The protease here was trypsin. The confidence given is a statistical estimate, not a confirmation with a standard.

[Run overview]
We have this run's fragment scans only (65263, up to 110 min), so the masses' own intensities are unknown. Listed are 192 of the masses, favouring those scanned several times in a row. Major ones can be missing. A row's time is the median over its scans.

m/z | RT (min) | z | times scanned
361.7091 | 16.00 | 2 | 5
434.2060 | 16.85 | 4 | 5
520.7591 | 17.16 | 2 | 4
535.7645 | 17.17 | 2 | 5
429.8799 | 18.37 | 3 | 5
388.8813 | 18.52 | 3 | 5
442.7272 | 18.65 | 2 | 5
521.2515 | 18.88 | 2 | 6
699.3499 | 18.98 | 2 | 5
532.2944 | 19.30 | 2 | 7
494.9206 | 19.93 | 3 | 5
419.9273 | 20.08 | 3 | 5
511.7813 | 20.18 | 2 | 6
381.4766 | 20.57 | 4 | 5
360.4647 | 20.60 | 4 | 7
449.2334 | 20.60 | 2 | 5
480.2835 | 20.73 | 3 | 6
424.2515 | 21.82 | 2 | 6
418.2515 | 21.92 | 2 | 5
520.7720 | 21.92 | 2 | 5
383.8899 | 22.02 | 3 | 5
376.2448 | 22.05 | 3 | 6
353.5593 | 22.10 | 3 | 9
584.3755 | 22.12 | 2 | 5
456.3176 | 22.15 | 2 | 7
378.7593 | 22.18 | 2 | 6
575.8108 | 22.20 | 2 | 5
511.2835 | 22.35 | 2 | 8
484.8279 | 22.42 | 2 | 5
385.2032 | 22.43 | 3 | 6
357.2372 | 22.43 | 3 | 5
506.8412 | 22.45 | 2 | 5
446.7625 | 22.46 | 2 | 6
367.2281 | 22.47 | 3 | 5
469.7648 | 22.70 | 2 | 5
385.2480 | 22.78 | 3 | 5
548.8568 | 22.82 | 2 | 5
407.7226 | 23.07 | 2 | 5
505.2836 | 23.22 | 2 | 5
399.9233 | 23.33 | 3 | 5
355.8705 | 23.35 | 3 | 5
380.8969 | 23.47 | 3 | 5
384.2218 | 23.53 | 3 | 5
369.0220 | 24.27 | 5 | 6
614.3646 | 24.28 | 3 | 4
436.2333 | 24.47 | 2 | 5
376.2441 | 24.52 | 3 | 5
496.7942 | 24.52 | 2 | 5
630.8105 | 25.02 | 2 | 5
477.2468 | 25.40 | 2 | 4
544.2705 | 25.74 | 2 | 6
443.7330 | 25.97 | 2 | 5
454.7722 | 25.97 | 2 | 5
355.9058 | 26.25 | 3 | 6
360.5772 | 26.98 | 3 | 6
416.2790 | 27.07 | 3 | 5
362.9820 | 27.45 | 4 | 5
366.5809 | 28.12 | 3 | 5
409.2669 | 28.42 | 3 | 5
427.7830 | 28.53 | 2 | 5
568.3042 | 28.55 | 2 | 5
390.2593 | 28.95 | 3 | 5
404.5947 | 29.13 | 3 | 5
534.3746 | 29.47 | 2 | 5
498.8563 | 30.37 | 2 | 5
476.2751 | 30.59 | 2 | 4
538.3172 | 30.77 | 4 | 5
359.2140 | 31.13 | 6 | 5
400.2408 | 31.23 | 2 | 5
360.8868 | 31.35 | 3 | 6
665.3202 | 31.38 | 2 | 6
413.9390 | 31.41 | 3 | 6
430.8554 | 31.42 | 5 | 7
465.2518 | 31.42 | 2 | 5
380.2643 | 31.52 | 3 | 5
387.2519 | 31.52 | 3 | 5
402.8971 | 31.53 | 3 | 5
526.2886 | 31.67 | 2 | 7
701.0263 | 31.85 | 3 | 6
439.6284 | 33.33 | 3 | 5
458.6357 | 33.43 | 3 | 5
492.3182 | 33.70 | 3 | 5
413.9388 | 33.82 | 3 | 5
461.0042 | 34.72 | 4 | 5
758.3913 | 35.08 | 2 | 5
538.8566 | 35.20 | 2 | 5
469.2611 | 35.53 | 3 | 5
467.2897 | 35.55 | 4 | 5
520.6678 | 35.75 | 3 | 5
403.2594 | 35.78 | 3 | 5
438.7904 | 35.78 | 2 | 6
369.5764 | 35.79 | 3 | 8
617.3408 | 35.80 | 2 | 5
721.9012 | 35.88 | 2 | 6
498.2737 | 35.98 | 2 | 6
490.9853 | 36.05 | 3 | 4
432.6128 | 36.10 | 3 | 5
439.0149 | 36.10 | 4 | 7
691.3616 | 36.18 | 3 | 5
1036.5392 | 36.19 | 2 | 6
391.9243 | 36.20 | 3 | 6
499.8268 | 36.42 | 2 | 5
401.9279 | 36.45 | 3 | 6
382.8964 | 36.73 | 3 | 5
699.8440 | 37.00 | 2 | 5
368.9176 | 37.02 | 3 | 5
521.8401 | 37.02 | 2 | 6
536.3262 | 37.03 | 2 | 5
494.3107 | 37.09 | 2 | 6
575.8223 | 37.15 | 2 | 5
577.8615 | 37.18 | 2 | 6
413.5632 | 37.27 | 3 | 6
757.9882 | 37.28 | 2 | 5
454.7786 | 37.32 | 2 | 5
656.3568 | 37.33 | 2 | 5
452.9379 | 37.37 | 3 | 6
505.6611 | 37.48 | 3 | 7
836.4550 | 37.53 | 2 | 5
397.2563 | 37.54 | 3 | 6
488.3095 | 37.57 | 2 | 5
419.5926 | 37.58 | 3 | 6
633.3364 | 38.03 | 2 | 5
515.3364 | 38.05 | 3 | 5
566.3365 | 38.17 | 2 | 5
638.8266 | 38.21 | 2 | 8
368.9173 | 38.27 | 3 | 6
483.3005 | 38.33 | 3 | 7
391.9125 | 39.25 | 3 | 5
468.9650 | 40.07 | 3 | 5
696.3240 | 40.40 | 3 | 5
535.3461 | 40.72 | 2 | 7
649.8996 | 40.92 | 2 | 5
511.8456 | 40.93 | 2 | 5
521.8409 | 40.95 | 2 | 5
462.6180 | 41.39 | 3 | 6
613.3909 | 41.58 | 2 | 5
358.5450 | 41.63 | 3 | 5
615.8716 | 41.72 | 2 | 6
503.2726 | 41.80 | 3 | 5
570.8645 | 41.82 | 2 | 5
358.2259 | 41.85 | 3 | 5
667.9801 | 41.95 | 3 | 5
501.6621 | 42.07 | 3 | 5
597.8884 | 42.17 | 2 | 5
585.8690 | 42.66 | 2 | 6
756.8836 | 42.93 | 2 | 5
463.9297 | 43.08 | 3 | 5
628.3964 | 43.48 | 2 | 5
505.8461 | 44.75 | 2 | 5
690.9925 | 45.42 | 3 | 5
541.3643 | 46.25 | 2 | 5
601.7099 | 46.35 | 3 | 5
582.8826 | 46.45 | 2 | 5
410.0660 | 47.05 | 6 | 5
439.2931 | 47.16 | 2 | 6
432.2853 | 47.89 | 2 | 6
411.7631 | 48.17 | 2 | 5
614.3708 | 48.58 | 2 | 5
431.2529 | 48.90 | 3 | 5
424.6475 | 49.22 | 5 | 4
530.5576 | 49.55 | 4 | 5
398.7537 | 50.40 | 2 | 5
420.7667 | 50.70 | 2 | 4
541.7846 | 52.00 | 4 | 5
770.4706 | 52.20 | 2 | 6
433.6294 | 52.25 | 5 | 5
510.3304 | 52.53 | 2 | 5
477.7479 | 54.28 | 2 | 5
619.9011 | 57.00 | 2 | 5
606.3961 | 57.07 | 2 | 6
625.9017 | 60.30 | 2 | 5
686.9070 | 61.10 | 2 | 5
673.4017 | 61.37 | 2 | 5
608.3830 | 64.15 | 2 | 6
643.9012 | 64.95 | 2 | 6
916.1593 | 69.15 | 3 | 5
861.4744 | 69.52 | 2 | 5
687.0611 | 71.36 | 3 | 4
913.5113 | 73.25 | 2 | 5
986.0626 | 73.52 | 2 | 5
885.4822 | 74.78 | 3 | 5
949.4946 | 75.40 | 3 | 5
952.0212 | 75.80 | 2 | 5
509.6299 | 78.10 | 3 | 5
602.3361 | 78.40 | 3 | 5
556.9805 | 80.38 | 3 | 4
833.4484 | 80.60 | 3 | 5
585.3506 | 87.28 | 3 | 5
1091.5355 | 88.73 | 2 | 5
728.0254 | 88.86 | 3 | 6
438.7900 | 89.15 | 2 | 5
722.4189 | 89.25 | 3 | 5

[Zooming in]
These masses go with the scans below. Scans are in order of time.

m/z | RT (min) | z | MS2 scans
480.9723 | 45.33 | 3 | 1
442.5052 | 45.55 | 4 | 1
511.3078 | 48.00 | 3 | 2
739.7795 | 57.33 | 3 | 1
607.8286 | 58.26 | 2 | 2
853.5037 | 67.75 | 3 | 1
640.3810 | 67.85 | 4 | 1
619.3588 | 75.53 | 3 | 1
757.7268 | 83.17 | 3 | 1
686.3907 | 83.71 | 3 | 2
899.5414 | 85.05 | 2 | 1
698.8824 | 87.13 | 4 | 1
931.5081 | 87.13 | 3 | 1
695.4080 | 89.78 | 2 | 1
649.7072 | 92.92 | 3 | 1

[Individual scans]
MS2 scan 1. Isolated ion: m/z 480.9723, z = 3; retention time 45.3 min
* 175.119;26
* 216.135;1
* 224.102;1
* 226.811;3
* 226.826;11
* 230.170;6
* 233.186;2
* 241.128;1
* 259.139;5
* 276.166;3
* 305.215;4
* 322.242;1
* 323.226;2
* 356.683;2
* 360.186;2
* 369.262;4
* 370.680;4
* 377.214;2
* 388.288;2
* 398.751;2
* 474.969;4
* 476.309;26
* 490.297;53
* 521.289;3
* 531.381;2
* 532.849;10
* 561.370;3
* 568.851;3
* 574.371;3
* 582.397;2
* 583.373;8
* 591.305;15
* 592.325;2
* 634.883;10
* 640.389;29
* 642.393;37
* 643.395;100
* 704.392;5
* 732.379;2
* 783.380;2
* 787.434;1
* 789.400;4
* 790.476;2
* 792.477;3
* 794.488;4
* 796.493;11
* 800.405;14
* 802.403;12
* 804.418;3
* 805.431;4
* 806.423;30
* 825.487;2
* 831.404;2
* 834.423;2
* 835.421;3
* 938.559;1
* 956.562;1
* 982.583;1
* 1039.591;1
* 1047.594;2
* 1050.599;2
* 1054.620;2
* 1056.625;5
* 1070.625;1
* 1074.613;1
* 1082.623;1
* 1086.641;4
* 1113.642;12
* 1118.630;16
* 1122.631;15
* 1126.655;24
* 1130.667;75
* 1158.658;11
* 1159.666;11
Fragment matches: 490.30 -> y4, 476.31 -> b3^2, 175.12 -> y1, 532.85 -> b4^2, 583.37 -> b5^2, 704.39 -> y6, 259.14 -> y2-17, 369.26 -> b1^2, 305.22 -> tag ion, 474.97 -> prec-18^3, 276.17 -> y2, 574.37 -> b5-18^2, 377.21 -> y3, 360.19 -> y3-17
Candidate peptides:
1. [TMTpro]-K[TMTpro]VDLTTR: almost certain, 99%

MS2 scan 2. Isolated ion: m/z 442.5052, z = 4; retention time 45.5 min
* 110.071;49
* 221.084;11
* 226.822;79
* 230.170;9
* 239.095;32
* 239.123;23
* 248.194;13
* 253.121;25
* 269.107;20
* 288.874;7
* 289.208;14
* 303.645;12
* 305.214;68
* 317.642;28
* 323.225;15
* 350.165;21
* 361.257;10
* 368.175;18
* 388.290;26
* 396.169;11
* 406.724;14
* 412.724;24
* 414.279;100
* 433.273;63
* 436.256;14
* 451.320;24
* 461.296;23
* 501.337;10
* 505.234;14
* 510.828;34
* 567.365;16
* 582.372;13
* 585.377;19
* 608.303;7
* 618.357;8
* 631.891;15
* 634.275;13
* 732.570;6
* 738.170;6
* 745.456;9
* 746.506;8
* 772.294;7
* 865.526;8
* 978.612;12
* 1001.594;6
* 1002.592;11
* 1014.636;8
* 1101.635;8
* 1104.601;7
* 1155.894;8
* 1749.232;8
Fragment matches: 305.21 -> tag ion, 110.07 -> immonium H, 510.83 -> y6^2, 317.64 -> b5^2, 253.12 -> b4^2, 451.32 -> y1, 461.30 -> y5^2, 350.17 -> b3-18, 269.11 -> b2, 368.18 -> b3, 567.37 -> y7^2, 631.89 -> y8^2, 505.23 -> b4, 634.28 -> b5
Candidate peptides:
1. HMVHELVSNLRK[TMTpro]: almost certain, 99%

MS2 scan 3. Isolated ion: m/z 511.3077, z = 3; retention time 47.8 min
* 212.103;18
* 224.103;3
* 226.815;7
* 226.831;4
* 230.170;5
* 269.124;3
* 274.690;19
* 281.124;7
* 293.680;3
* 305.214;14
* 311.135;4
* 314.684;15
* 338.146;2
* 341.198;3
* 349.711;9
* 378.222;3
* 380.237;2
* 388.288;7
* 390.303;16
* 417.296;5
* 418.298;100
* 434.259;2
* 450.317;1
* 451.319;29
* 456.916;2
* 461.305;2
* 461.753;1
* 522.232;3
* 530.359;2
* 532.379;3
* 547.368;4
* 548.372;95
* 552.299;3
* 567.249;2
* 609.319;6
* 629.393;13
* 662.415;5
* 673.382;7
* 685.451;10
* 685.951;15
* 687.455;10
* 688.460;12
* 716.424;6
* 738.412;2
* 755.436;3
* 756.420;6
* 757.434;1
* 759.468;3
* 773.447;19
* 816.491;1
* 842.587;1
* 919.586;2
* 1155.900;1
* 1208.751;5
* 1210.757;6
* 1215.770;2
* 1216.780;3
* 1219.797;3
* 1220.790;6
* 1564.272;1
Fragment matches: 418.30 -> b1, 548.37 -> y2, 451.32 -> y1, 773.45 -> b5, 274.69 -> y2^2, 212.10 -> internal-PN, 390.30 -> a1, 305.21 -> tag ion, 629.39 -> b3, 756.42 -> b5-17, 716.42 -> b4, 662.42 -> y3, 755.44 -> b5-18, 759.47 -> y4, 269.12 -> internal-GPN, 380.24 -> y4^2, 530.36 -> y2-18, 567.25 -> internal-PNSGPN, 816.49 -> y5
Candidate peptides:
1. [TMTpro]-IPNSGPNPK[TMTpro]: almost certain, 99%

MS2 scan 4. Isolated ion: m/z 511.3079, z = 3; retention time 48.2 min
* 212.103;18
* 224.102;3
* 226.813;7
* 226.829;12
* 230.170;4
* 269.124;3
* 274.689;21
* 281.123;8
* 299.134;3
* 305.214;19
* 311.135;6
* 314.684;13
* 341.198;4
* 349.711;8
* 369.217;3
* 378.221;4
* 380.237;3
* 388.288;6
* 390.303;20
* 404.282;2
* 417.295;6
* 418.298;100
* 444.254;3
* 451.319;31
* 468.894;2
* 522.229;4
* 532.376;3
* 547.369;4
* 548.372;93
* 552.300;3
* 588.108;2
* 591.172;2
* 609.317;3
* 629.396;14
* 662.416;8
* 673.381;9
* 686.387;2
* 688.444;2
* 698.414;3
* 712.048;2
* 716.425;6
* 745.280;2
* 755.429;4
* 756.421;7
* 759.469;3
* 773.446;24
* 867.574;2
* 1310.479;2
The same precursor as scan 3 and at about the same time. Recurring here: scan 3's b4, b5, y1, y2, y2^2, y3, y4 and y4^2.
Fragment matches: 418.30 -> b1, 548.37 -> y2, 451.32 -> y1, 773.45 -> b5, 274.69 -> y2^2, 390.30 -> a1, 305.21 -> tag ion, 212.10 -> internal-PN, 629.40 -> b3, 662.42 -> y3, 281.12 -> internal-PNS-18, 756.42 -> b5-17, 716.43 -> b4, 755.43 -> b5-18, 269.12 -> internal-GPN, 380.24 -> y4^2, 759.47 -> y4, 299.13 -> internal-PNS, 698.41 -> b4-18
Candidate peptides:
1. [TMTpro]-IPNSGPNPK[TMTpro]: almost certain, 99%

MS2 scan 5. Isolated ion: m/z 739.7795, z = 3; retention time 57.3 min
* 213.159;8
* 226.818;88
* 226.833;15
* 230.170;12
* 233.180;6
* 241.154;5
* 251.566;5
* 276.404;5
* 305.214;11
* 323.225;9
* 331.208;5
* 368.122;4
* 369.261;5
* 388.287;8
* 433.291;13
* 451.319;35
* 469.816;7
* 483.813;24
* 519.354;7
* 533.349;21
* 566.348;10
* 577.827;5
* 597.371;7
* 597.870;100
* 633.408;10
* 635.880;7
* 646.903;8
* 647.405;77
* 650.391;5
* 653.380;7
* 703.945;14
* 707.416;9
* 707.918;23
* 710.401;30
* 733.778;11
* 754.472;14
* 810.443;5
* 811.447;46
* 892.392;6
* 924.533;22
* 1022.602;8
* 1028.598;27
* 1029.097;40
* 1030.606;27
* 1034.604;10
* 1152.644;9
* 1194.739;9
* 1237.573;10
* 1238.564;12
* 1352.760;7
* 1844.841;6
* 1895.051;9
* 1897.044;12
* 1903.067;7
Fragment matches: 597.87 -> b6^2, 647.41 -> b7^2, 811.45 -> y5, 451.32 -> y1, 710.40 -> y4, 483.81 -> b4^2, 924.53 -> y6, 533.35 -> b5^2, 754.47 -> b9^2, 703.95 -> b8^2, 433.29 -> b3^2, 305.21 -> tag ion, 733.78 -> prec-18^3, 566.35 -> y2, 1194.74 -> b6, 1152.64 -> y8, 213.16 -> internal-VI, 1352.76 -> y10, 653.38 -> y3, 369.26 -> b1^2
Candidate peptides:
1. [TMTpro]-K[TMTpro]GATVQ[Deamidated]VITGSDK[TMTpro]: almost certain, 99%

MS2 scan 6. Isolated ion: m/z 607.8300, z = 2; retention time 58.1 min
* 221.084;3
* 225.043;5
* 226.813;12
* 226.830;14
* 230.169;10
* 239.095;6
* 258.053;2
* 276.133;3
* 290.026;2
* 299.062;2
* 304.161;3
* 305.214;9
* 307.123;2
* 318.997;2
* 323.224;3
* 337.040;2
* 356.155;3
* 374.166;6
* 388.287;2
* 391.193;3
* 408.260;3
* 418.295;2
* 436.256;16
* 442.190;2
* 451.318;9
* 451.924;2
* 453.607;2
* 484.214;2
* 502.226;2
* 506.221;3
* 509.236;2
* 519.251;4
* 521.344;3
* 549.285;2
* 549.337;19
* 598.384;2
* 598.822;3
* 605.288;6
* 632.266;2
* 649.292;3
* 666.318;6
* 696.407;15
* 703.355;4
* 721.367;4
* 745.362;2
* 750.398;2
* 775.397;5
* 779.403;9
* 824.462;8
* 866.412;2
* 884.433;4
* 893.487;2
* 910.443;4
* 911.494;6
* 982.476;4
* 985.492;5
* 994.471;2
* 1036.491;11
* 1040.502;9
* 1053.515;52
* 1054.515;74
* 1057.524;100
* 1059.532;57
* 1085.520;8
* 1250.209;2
Fragment matches: 549.34 -> b2, 436.26 -> b1, 696.41 -> b3, 305.21 -> tag ion, 779.40 -> y6, 824.46 -> b4, 666.32 -> y5, 374.17 -> y3-17, 911.49 -> b5, 519.25 -> y4, 391.19 -> y3, 304.16 -> y2, 649.29 -> y5-17, 598.82 -> prec-18^2, 408.26 -> a1, 521.34 -> a2, 893.49 -> b5-18, 502.23 -> y4-17
Candidate peptides:
1. [TMTpro]-MIFQSER: almost certain, 99%
Probably mixed in: [TMTpro]-EDATYYAVVESDR, 3+, precursor 607.97. Ions: 506.22 -> y4, 549.29 -> b2, 605.29 -> y5, 721.37 -> b4, 775.40 -> y7, 884.43 -> b5

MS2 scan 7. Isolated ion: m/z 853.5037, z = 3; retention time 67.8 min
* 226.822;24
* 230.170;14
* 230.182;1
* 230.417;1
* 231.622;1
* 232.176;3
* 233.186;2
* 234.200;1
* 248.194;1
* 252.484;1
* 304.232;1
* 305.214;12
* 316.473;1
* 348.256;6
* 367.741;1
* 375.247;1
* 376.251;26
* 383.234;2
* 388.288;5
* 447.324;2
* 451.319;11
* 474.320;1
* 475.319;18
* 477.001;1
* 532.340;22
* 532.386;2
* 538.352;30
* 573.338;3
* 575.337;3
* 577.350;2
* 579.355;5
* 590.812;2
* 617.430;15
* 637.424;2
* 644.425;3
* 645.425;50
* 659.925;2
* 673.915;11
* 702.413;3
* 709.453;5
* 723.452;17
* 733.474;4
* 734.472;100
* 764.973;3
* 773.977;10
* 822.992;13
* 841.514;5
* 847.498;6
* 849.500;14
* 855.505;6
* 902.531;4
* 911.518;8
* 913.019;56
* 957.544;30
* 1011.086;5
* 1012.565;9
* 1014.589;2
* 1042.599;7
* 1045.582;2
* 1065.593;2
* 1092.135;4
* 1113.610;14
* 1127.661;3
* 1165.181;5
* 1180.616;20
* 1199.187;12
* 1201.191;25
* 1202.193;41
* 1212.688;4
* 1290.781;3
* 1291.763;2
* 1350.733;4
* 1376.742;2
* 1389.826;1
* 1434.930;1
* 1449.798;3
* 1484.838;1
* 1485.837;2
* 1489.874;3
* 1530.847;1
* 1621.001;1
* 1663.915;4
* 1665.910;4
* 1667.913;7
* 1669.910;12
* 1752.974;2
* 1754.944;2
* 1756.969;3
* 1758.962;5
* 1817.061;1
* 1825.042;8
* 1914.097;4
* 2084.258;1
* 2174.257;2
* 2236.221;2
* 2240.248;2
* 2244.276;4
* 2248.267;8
Fragment matches: 734.47 -> y4, 913.02 -> b12^2, 645.43 -> b4, 538.35 -> y2, 957.54 -> y12^2, 376.25 -> b1, 532.34 -> b3, 475.32 -> b2, 723.45 -> b9^2, 617.43 -> a4, 849.50 -> y5, 1113.61 -> y7, 822.99 -> y9^2, 305.21 -> tag ion, 673.92 -> b8^2, 451.32 -> y1, 773.98 -> b10^2, 1012.57 -> y6, 1825.04 -> b12, 1042.60 -> y14^2, 847.50 -> prec-18^3, 855.51 -> b11^2, 348.26 -> a1, 1011.09 -> b14^2, 1914.10 -> y12, 1212.69 -> y8, 1092.14 -> y15^2, 902.53 -> internal-PGDK[TMTpro]VT, 764.97 -> b10-18^2, 702.41 -> internal-PGDK[TMTpro], 637.42 -> y3, 447.32 -> a2, 1045.58 -> b15-18^2, 367.74 -> y4^2
Candidate peptides:
1. [TMTpro]-AVGLPGDK[TMTpro]VTYDPVSK[TMTpro]: almost certain, 99%

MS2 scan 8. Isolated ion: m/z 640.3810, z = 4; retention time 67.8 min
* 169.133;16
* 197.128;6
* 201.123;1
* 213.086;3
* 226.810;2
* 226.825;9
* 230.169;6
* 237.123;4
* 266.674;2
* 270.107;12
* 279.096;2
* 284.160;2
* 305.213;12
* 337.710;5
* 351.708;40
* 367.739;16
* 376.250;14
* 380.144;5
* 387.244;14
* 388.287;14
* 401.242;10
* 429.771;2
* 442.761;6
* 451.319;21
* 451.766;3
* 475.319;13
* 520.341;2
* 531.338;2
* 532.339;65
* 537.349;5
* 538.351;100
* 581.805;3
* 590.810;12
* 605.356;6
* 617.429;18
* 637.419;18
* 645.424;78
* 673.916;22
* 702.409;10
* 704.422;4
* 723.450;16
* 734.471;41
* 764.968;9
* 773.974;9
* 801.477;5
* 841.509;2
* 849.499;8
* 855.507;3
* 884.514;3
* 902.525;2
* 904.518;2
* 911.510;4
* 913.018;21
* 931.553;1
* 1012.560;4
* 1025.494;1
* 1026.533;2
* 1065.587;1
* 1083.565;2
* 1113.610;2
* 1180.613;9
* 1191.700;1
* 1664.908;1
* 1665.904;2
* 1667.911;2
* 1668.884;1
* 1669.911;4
Same neutral mass as scan 7, in a different charge state and at about the same time. The peaks in common include that scan's y1, y2, y3, y4, y4^2, y5, y6 and y7.
Fragment matches: 538.35 -> y2, 645.42 -> b4, 532.34 -> b3, 734.47 -> y4, 673.92 -> b8^2, 913.02 -> b12^2, 451.32 -> y1, 617.43 -> a4, 637.42 -> y3, 367.74 -> y4^2, 723.45 -> b9^2, 169.13 -> internal-PV-28, 376.25 -> b1, 475.32 -> b2, 270.11 -> internal-PGD, 305.21 -> tag ion, 702.41 -> internal-PGDK[TMTpro], 773.97 -> b10^2, 764.97 -> b10-18^2, 849.50 -> y5, 605.36 -> internal-GDK[TMTpro], 197.13 -> internal-PV, 380.14 -> internal-TYD, 801.48 -> internal-PGDK[TMTpro]V, 1012.56 -> y6, 704.42 -> internal-GDK[TMTpro]V, 855.51 -> b11^2, 213.09 -> internal-DP, 284.16 -> internal-PVS, 520.34 -> y2-18, 902.53 -> internal-PGDK[TMTpro]VT, 1113.61 -> y7, 279.10 -> internal-YD, 201.12 -> internal-VT
Candidate peptides:
1. [TMTpro]-AVGLPGDK[TMTpro]VTYDPVSK[TMTpro]: almost certain, 99%

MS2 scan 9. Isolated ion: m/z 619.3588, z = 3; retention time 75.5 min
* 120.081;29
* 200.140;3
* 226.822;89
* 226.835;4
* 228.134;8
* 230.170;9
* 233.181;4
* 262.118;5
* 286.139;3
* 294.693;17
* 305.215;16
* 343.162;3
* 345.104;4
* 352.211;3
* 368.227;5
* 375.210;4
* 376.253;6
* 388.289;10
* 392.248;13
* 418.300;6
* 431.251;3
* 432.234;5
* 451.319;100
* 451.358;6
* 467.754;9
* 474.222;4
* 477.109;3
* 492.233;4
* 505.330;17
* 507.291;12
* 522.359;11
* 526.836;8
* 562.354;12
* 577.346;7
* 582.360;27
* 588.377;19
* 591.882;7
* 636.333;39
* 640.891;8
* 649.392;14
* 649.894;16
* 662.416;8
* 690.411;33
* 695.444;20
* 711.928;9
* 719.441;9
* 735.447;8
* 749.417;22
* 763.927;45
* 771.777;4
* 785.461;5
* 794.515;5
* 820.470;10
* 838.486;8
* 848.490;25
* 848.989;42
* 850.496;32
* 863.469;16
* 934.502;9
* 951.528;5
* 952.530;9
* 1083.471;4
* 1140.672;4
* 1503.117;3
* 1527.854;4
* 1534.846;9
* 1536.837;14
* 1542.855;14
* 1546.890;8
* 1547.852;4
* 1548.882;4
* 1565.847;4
Fragment matches: 451.32 -> y1, 636.33 -> b3, 582.36 -> y2, 749.42 -> b4, 695.44 -> y3, 863.47 -> b5, 305.22 -> tag ion, 507.29 -> b2, 934.50 -> b6, 376.25 -> b1, 794.52 -> y4
Candidate peptides:
1. [TMTpro]-AMEINAQVIMK[TMTpro]: almost certain, 99%

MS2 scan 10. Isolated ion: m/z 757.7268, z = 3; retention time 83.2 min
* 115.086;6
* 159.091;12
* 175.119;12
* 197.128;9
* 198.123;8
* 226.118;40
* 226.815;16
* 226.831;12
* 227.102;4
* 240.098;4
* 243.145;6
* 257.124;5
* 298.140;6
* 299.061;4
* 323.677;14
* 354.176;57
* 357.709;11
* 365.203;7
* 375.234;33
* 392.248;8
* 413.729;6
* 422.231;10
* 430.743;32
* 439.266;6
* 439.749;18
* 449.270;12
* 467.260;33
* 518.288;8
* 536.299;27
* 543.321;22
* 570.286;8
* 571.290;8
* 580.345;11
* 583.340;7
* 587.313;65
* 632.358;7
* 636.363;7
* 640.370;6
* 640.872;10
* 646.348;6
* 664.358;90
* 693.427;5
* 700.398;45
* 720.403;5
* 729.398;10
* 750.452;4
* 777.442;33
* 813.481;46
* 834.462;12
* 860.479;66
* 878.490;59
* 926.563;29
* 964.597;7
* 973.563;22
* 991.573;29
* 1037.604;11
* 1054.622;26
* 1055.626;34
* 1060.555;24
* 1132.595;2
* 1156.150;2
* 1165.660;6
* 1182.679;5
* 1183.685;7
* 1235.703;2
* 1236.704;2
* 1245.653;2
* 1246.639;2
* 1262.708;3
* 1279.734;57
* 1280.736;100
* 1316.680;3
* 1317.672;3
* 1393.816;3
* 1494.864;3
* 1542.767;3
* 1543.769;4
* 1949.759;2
Fragment matches: 1060.56 -> y9, 543.32 -> b2, 175.12 -> y1, 159.09 -> immonium W, 729.40 -> b3, 365.20 -> b3^2, 413.73 -> b4^2, 720.40 -> y6, 1543.77 -> y14 13C, 1317.67 -> y12 13C, 1316.68 -> y12, 1542.77 -> y14
Candidate peptides:
1. [TMTpro]-THWPEANAPGWFVALDR: highly likely, 90%
Probably mixed in: [TMTpro]-SGSQLTIPQQLILPDTVR, 3+, precursor 757.44. Ions: 375.23 -> y3, 449.27 -> b2, 536.30 -> b3, 587.31 -> y5, 664.36 -> b4, 700.40 -> y6, 777.44 -> b5, 813.48 -> y7, 878.49 -> b6, 926.56 -> y8, 991.57 -> b7, 1054.62 -> y9, 1182.68 -> y10, 1279.73 -> y11

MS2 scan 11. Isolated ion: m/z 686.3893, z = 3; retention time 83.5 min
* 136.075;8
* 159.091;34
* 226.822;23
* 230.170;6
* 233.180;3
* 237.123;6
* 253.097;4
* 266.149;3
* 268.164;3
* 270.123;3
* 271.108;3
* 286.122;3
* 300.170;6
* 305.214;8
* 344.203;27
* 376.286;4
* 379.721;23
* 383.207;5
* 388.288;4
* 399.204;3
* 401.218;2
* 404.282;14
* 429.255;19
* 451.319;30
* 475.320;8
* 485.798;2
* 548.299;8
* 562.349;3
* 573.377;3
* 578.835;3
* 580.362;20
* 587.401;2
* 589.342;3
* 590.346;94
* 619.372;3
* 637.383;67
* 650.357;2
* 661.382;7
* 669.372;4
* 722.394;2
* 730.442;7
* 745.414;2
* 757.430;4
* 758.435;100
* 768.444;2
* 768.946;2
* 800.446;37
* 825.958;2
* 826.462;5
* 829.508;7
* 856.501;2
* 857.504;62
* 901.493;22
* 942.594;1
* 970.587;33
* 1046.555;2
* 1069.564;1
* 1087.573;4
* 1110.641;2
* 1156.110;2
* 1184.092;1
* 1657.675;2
Fragment matches: 758.44 -> b5, 590.35 -> b3, 637.38 -> y3, 857.50 -> b6, 800.45 -> y4, 159.09 -> immonium W, 970.59 -> b7, 451.32 -> y1, 901.49 -> y5, 580.36 -> y2, 404.28 -> b1, 475.32 -> b2, 136.08 -> immonium Y, 305.21 -> tag ion, 829.51 -> a6, 730.44 -> a5, 300.17 -> internal-LW, 383.21 -> internal-LWT-18, 1087.57 -> y6, 376.29 -> a1, 619.37 -> y3-18, 562.35 -> a3, 268.16 -> internal-PAV, 401.22 -> internal-LWT, 942.59 -> a7, 1069.56 -> y6-18
Candidate peptides:
1. [TMTpro]-VADPAVLWTYGEK[TMTpro]: almost certain, 99%

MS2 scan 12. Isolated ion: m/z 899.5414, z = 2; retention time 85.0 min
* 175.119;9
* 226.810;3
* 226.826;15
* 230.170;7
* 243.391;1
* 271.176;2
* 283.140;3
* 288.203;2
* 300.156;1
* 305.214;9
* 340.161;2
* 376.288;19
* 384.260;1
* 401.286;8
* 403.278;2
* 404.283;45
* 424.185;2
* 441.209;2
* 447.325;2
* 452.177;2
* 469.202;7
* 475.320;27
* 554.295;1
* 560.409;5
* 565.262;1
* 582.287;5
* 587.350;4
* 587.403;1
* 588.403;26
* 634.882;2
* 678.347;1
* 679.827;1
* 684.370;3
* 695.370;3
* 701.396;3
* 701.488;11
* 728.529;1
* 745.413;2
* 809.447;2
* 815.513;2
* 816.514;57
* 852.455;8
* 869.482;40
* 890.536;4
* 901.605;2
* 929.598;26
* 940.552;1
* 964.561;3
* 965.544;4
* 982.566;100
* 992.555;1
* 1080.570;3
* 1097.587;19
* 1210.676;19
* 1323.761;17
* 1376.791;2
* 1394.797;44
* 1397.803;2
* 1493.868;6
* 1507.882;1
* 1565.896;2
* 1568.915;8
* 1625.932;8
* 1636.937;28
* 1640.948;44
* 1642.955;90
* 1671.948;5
Fragment matches: 982.57 -> y9, 816.51 -> b5, 404.28 -> b1, 1394.80 -> y13, 869.48 -> y8, 475.32 -> b2, 929.60 -> b6, 588.40 -> b3, 376.29 -> a1, 1097.59 -> y10, 1210.68 -> y11, 1323.76 -> y12, 701.49 -> b4, 175.12 -> y1, 305.21 -> tag ion, 401.29 -> y3, 852.46 -> y8-17, 469.20 -> internal-PANGE, 560.41 -> a3, 582.29 -> internal-PANGEI, 587.35 -> y5, 965.54 -> y9-17, 890.54 -> prec-18^2, 684.37 -> y6-17, 283.14 -> internal-PAN, 701.40 -> y6, 964.56 -> y9-18, 1080.57 -> y10-17, 901.61 -> a6, 447.33 -> a2, 271.18 -> y2-17, 340.16 -> internal-PANG, 288.20 -> y2, 1397.80 -> b11, 1376.79 -> y13-18, 384.26 -> y3-17, 300.16 -> internal-GEI
Candidate peptides:
1. [TMTpro]-VALLDIPANGEIIR: almost certain, 99%

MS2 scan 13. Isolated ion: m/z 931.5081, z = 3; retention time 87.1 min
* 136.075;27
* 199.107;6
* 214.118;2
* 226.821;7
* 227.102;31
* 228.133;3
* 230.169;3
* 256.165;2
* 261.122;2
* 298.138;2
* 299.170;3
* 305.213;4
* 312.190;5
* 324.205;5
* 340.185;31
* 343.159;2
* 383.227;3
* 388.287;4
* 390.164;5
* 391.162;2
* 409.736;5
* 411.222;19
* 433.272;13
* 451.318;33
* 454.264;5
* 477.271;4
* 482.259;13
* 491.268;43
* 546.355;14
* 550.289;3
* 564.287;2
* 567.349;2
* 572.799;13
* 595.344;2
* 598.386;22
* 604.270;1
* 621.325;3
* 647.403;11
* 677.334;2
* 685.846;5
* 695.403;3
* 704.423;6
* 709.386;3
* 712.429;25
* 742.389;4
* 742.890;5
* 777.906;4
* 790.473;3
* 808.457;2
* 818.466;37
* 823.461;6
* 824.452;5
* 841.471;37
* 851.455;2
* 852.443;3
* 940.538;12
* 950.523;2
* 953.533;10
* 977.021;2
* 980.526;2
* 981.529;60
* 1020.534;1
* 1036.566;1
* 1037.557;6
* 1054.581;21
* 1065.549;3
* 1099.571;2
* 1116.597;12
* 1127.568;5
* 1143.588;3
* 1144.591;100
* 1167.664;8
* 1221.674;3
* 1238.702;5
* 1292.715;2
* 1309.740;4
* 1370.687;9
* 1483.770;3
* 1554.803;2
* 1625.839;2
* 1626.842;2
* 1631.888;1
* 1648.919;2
Fragment matches: 1144.59 -> b7, 981.53 -> b6, 841.47 -> y4, 818.47 -> b5, 451.32 -> y1, 227.10 -> internal-PE, 340.19 -> internal-PEL, 136.08 -> immonium Y, 712.43 -> y3, 598.39 -> y2, 1054.58 -> y6, 411.22 -> internal-PELA, 546.36 -> b2, 482.26 -> internal-PELAA, 433.27 -> b1, 940.54 -> y5, 1116.60 -> a7, 647.40 -> b3, 953.53 -> a6, 1370.69 -> b9, 1167.66 -> y7, 823.46 -> y4-18, 1037.56 -> y6-17, 199.11 -> internal-PE-28, 704.42 -> b4, 390.16 -> internal-YPE, 1238.70 -> y8, 824.45 -> y4-17, 1127.57 -> b7-17, 1309.74 -> y9, 305.21 -> tag ion, 228.13 -> internal-LN, 1221.67 -> y8-17, 299.17 -> internal-ALN, 1483.77 -> b10, 790.47 -> a5, 695.40 -> y3-17, 1554.80 -> b11, 214.12 -> internal-NV, 391.16 -> internal-ENF, 343.16 -> internal-NVE, 256.17 -> internal-LAA, 595.34 -> internal-PELAAL, 1292.72 -> y9-17, 1648.92 -> y12, 1626.84 -> b12 13C, 261.12 -> internal-YP, 1625.84 -> b12, 1631.89 -> y12-17, 1036.57 -> y6-18
Candidate peptides:
1. [TMTpro]-QITGNYYPELAALNVENFK[TMTpro]: almost certain, 99%

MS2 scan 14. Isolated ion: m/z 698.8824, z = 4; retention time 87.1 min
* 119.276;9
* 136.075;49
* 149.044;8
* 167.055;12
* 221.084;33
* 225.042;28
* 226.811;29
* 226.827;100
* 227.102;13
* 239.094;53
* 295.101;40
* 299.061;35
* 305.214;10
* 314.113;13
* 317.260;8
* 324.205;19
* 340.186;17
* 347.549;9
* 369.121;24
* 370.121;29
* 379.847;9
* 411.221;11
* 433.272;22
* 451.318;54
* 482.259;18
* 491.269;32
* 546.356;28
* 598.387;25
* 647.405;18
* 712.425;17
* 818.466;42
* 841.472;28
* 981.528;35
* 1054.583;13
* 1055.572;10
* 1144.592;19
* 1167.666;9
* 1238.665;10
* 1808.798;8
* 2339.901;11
Same neutral mass as scan 13, at another charge and at about the same time. The peaks in common include scan 13's b6, b7, y1, y2, y3, y4, y6 and y7.
Fragment matches: 451.32 -> y1, 136.08 -> immonium Y, 818.47 -> b5, 981.53 -> b6, 546.36 -> b2, 841.47 -> y4, 598.39 -> y2, 433.27 -> b1, 1144.59 -> b7, 647.41 -> b3, 482.26 -> internal-PELAA, 340.19 -> internal-PEL, 712.43 -> y3, 1054.58 -> y6, 411.22 -> internal-PELA, 305.21 -> tag ion, 1167.67 -> y7
Candidate peptides:
1. [TMTpro]-QITGNYYPELAALNVENFK[TMTpro]: almost certain, 99%

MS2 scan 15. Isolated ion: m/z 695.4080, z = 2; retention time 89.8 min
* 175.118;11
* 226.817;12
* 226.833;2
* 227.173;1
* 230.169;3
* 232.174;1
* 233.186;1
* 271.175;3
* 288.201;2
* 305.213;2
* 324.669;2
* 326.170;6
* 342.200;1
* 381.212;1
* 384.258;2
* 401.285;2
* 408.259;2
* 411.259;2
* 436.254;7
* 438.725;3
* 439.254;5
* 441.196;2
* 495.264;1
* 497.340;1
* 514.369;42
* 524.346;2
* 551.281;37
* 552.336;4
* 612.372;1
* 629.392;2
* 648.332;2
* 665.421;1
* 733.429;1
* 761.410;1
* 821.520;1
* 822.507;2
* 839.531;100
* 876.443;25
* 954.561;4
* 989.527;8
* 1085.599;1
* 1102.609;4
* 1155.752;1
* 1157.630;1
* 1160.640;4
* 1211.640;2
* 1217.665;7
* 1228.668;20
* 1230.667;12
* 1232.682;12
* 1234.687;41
Fragment matches: 839.53 -> y7, 514.37 -> y4, 551.28 -> b2, 876.44 -> b5, 175.12 -> y1, 989.53 -> b6, 436.25 -> b1, 326.17 -> internal-DPL, 439.25 -> internal-PLDI, 1102.61 -> b7, 552.34 -> internal-PLDIL, 954.56 -> y8, 271.18 -> y2-17, 408.26 -> a1, 401.29 -> y3, 441.20 -> internal-DPLD, 288.20 -> y2, 384.26 -> y3-17, 822.51 -> y7-17, 648.33 -> b3, 629.39 -> y5, 305.21 -> tag ion, 761.41 -> b4, 612.37 -> y5-17, 821.52 -> y7-18, 497.34 -> y4-17, 227.17 -> internal-IL, 665.42 -> internal-PLDILI, 342.20 -> internal-LDI
Candidate peptides:
1. [TMTpro]-MDPLDILIR: almost certain, 99%

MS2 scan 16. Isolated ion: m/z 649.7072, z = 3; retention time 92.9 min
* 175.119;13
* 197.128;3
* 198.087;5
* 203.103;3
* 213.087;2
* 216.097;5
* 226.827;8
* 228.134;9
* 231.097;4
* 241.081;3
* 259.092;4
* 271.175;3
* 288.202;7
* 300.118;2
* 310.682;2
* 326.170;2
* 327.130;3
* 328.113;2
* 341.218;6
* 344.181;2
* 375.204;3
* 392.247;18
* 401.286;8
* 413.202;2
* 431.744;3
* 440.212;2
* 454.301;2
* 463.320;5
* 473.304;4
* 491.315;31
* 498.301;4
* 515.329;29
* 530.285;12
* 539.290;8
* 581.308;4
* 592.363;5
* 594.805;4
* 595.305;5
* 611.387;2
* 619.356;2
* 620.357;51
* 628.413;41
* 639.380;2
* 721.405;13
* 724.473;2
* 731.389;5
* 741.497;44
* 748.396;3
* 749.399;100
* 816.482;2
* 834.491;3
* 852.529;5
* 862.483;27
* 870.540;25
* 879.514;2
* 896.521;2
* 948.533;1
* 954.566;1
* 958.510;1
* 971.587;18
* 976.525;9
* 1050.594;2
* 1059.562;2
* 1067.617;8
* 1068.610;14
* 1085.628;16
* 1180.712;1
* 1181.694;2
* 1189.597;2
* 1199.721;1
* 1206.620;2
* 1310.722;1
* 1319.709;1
Fragment matches: 749.40 -> b4, 620.36 -> b3, 741.50 -> y6, 628.41 -> y5, 491.32 -> b2, 515.33 -> y4, 862.48 -> b5, 870.54 -> y7, 392.25 -> b1, 971.59 -> y8, 1085.63 -> y9, 1068.61 -> y9-17, 175.12 -> y1, 721.41 -> a4, 228.13 -> internal-LN, 976.53 -> b6, 401.29 -> y3, 1067.62 -> y9-18, 288.20 -> y2, 341.22 -> internal-LLN, 463.32 -> a2, 592.36 -> a3, 198.09 -> internal-NT-18, 731.39 -> b4-18, 216.10 -> internal-NT, 852.53 -> y7-18, 498.30 -> y4-17, 259.09 -> internal-EE, 473.30 -> b2-18, 231.10 -> internal-TE, 834.49 -> a5, 271.18 -> y2-17, 241.08 -> internal-EE-18, 203.10 -> internal-TE-28, 213.09 -> internal-TE-18, 611.39 -> y5-17, 454.30 -> internal-LLNL, 1181.69 -> y10-17, 1189.60 -> b8-17, 344.18 -> internal-TEL, 1206.62 -> b8, 326.17 -> internal-TEL-18, 724.47 -> y6-17, 1059.56 -> b7-18, 954.57 -> y8-17, 958.51 -> b6-18, 1319.71 -> b9, 948.53 -> a6, 1310.72 -> y11-17, 1180.71 -> y10-18
Candidate peptides:
1. [TMTpro]-SVEELNTELLNLLR: almost certain, 99%

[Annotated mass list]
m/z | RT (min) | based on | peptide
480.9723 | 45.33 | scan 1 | [TMTpro]-K[TMTpro]VDLTTR
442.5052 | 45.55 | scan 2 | HMVHELVSNLRK[TMTpro]
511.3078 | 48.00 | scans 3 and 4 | [TMTpro]-IPNSGPNPK[TMTpro]
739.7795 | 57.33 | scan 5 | [TMTpro]-K[TMTpro]GATVQ[Deamidated]VITGSDK[TMTpro]
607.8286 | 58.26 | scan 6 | [TMTpro]-MIFQSER
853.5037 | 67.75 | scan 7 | [TMTpro]-AVGLPGDK[TMTpro]VTYDPVSK[TMTpro]
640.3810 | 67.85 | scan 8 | [TMTpro]-AVGLPGDK[TMTpro]VTYDPVSK[TMTpro]
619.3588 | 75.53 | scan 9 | [TMTpro]-AMEINAQVIMK[TMTpro]
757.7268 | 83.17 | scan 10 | [TMTpro]-THWPEANAPGWFVALDR
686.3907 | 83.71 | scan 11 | [TMTpro]-VADPAVLWTYGEK[TMTpro]
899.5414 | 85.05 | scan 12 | [TMTpro]-VALLDIPANGEIIR
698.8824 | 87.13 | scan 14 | [TMTpro]-QITGNYYPELAALNVENFK[TMTpro]
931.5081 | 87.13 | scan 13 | [TMTpro]-QITGNYYPELAALNVENFK[TMTpro]
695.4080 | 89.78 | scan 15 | [TMTpro]-MDPLDILIR
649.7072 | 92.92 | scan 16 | [TMTpro]-SVEELNTELLNLLR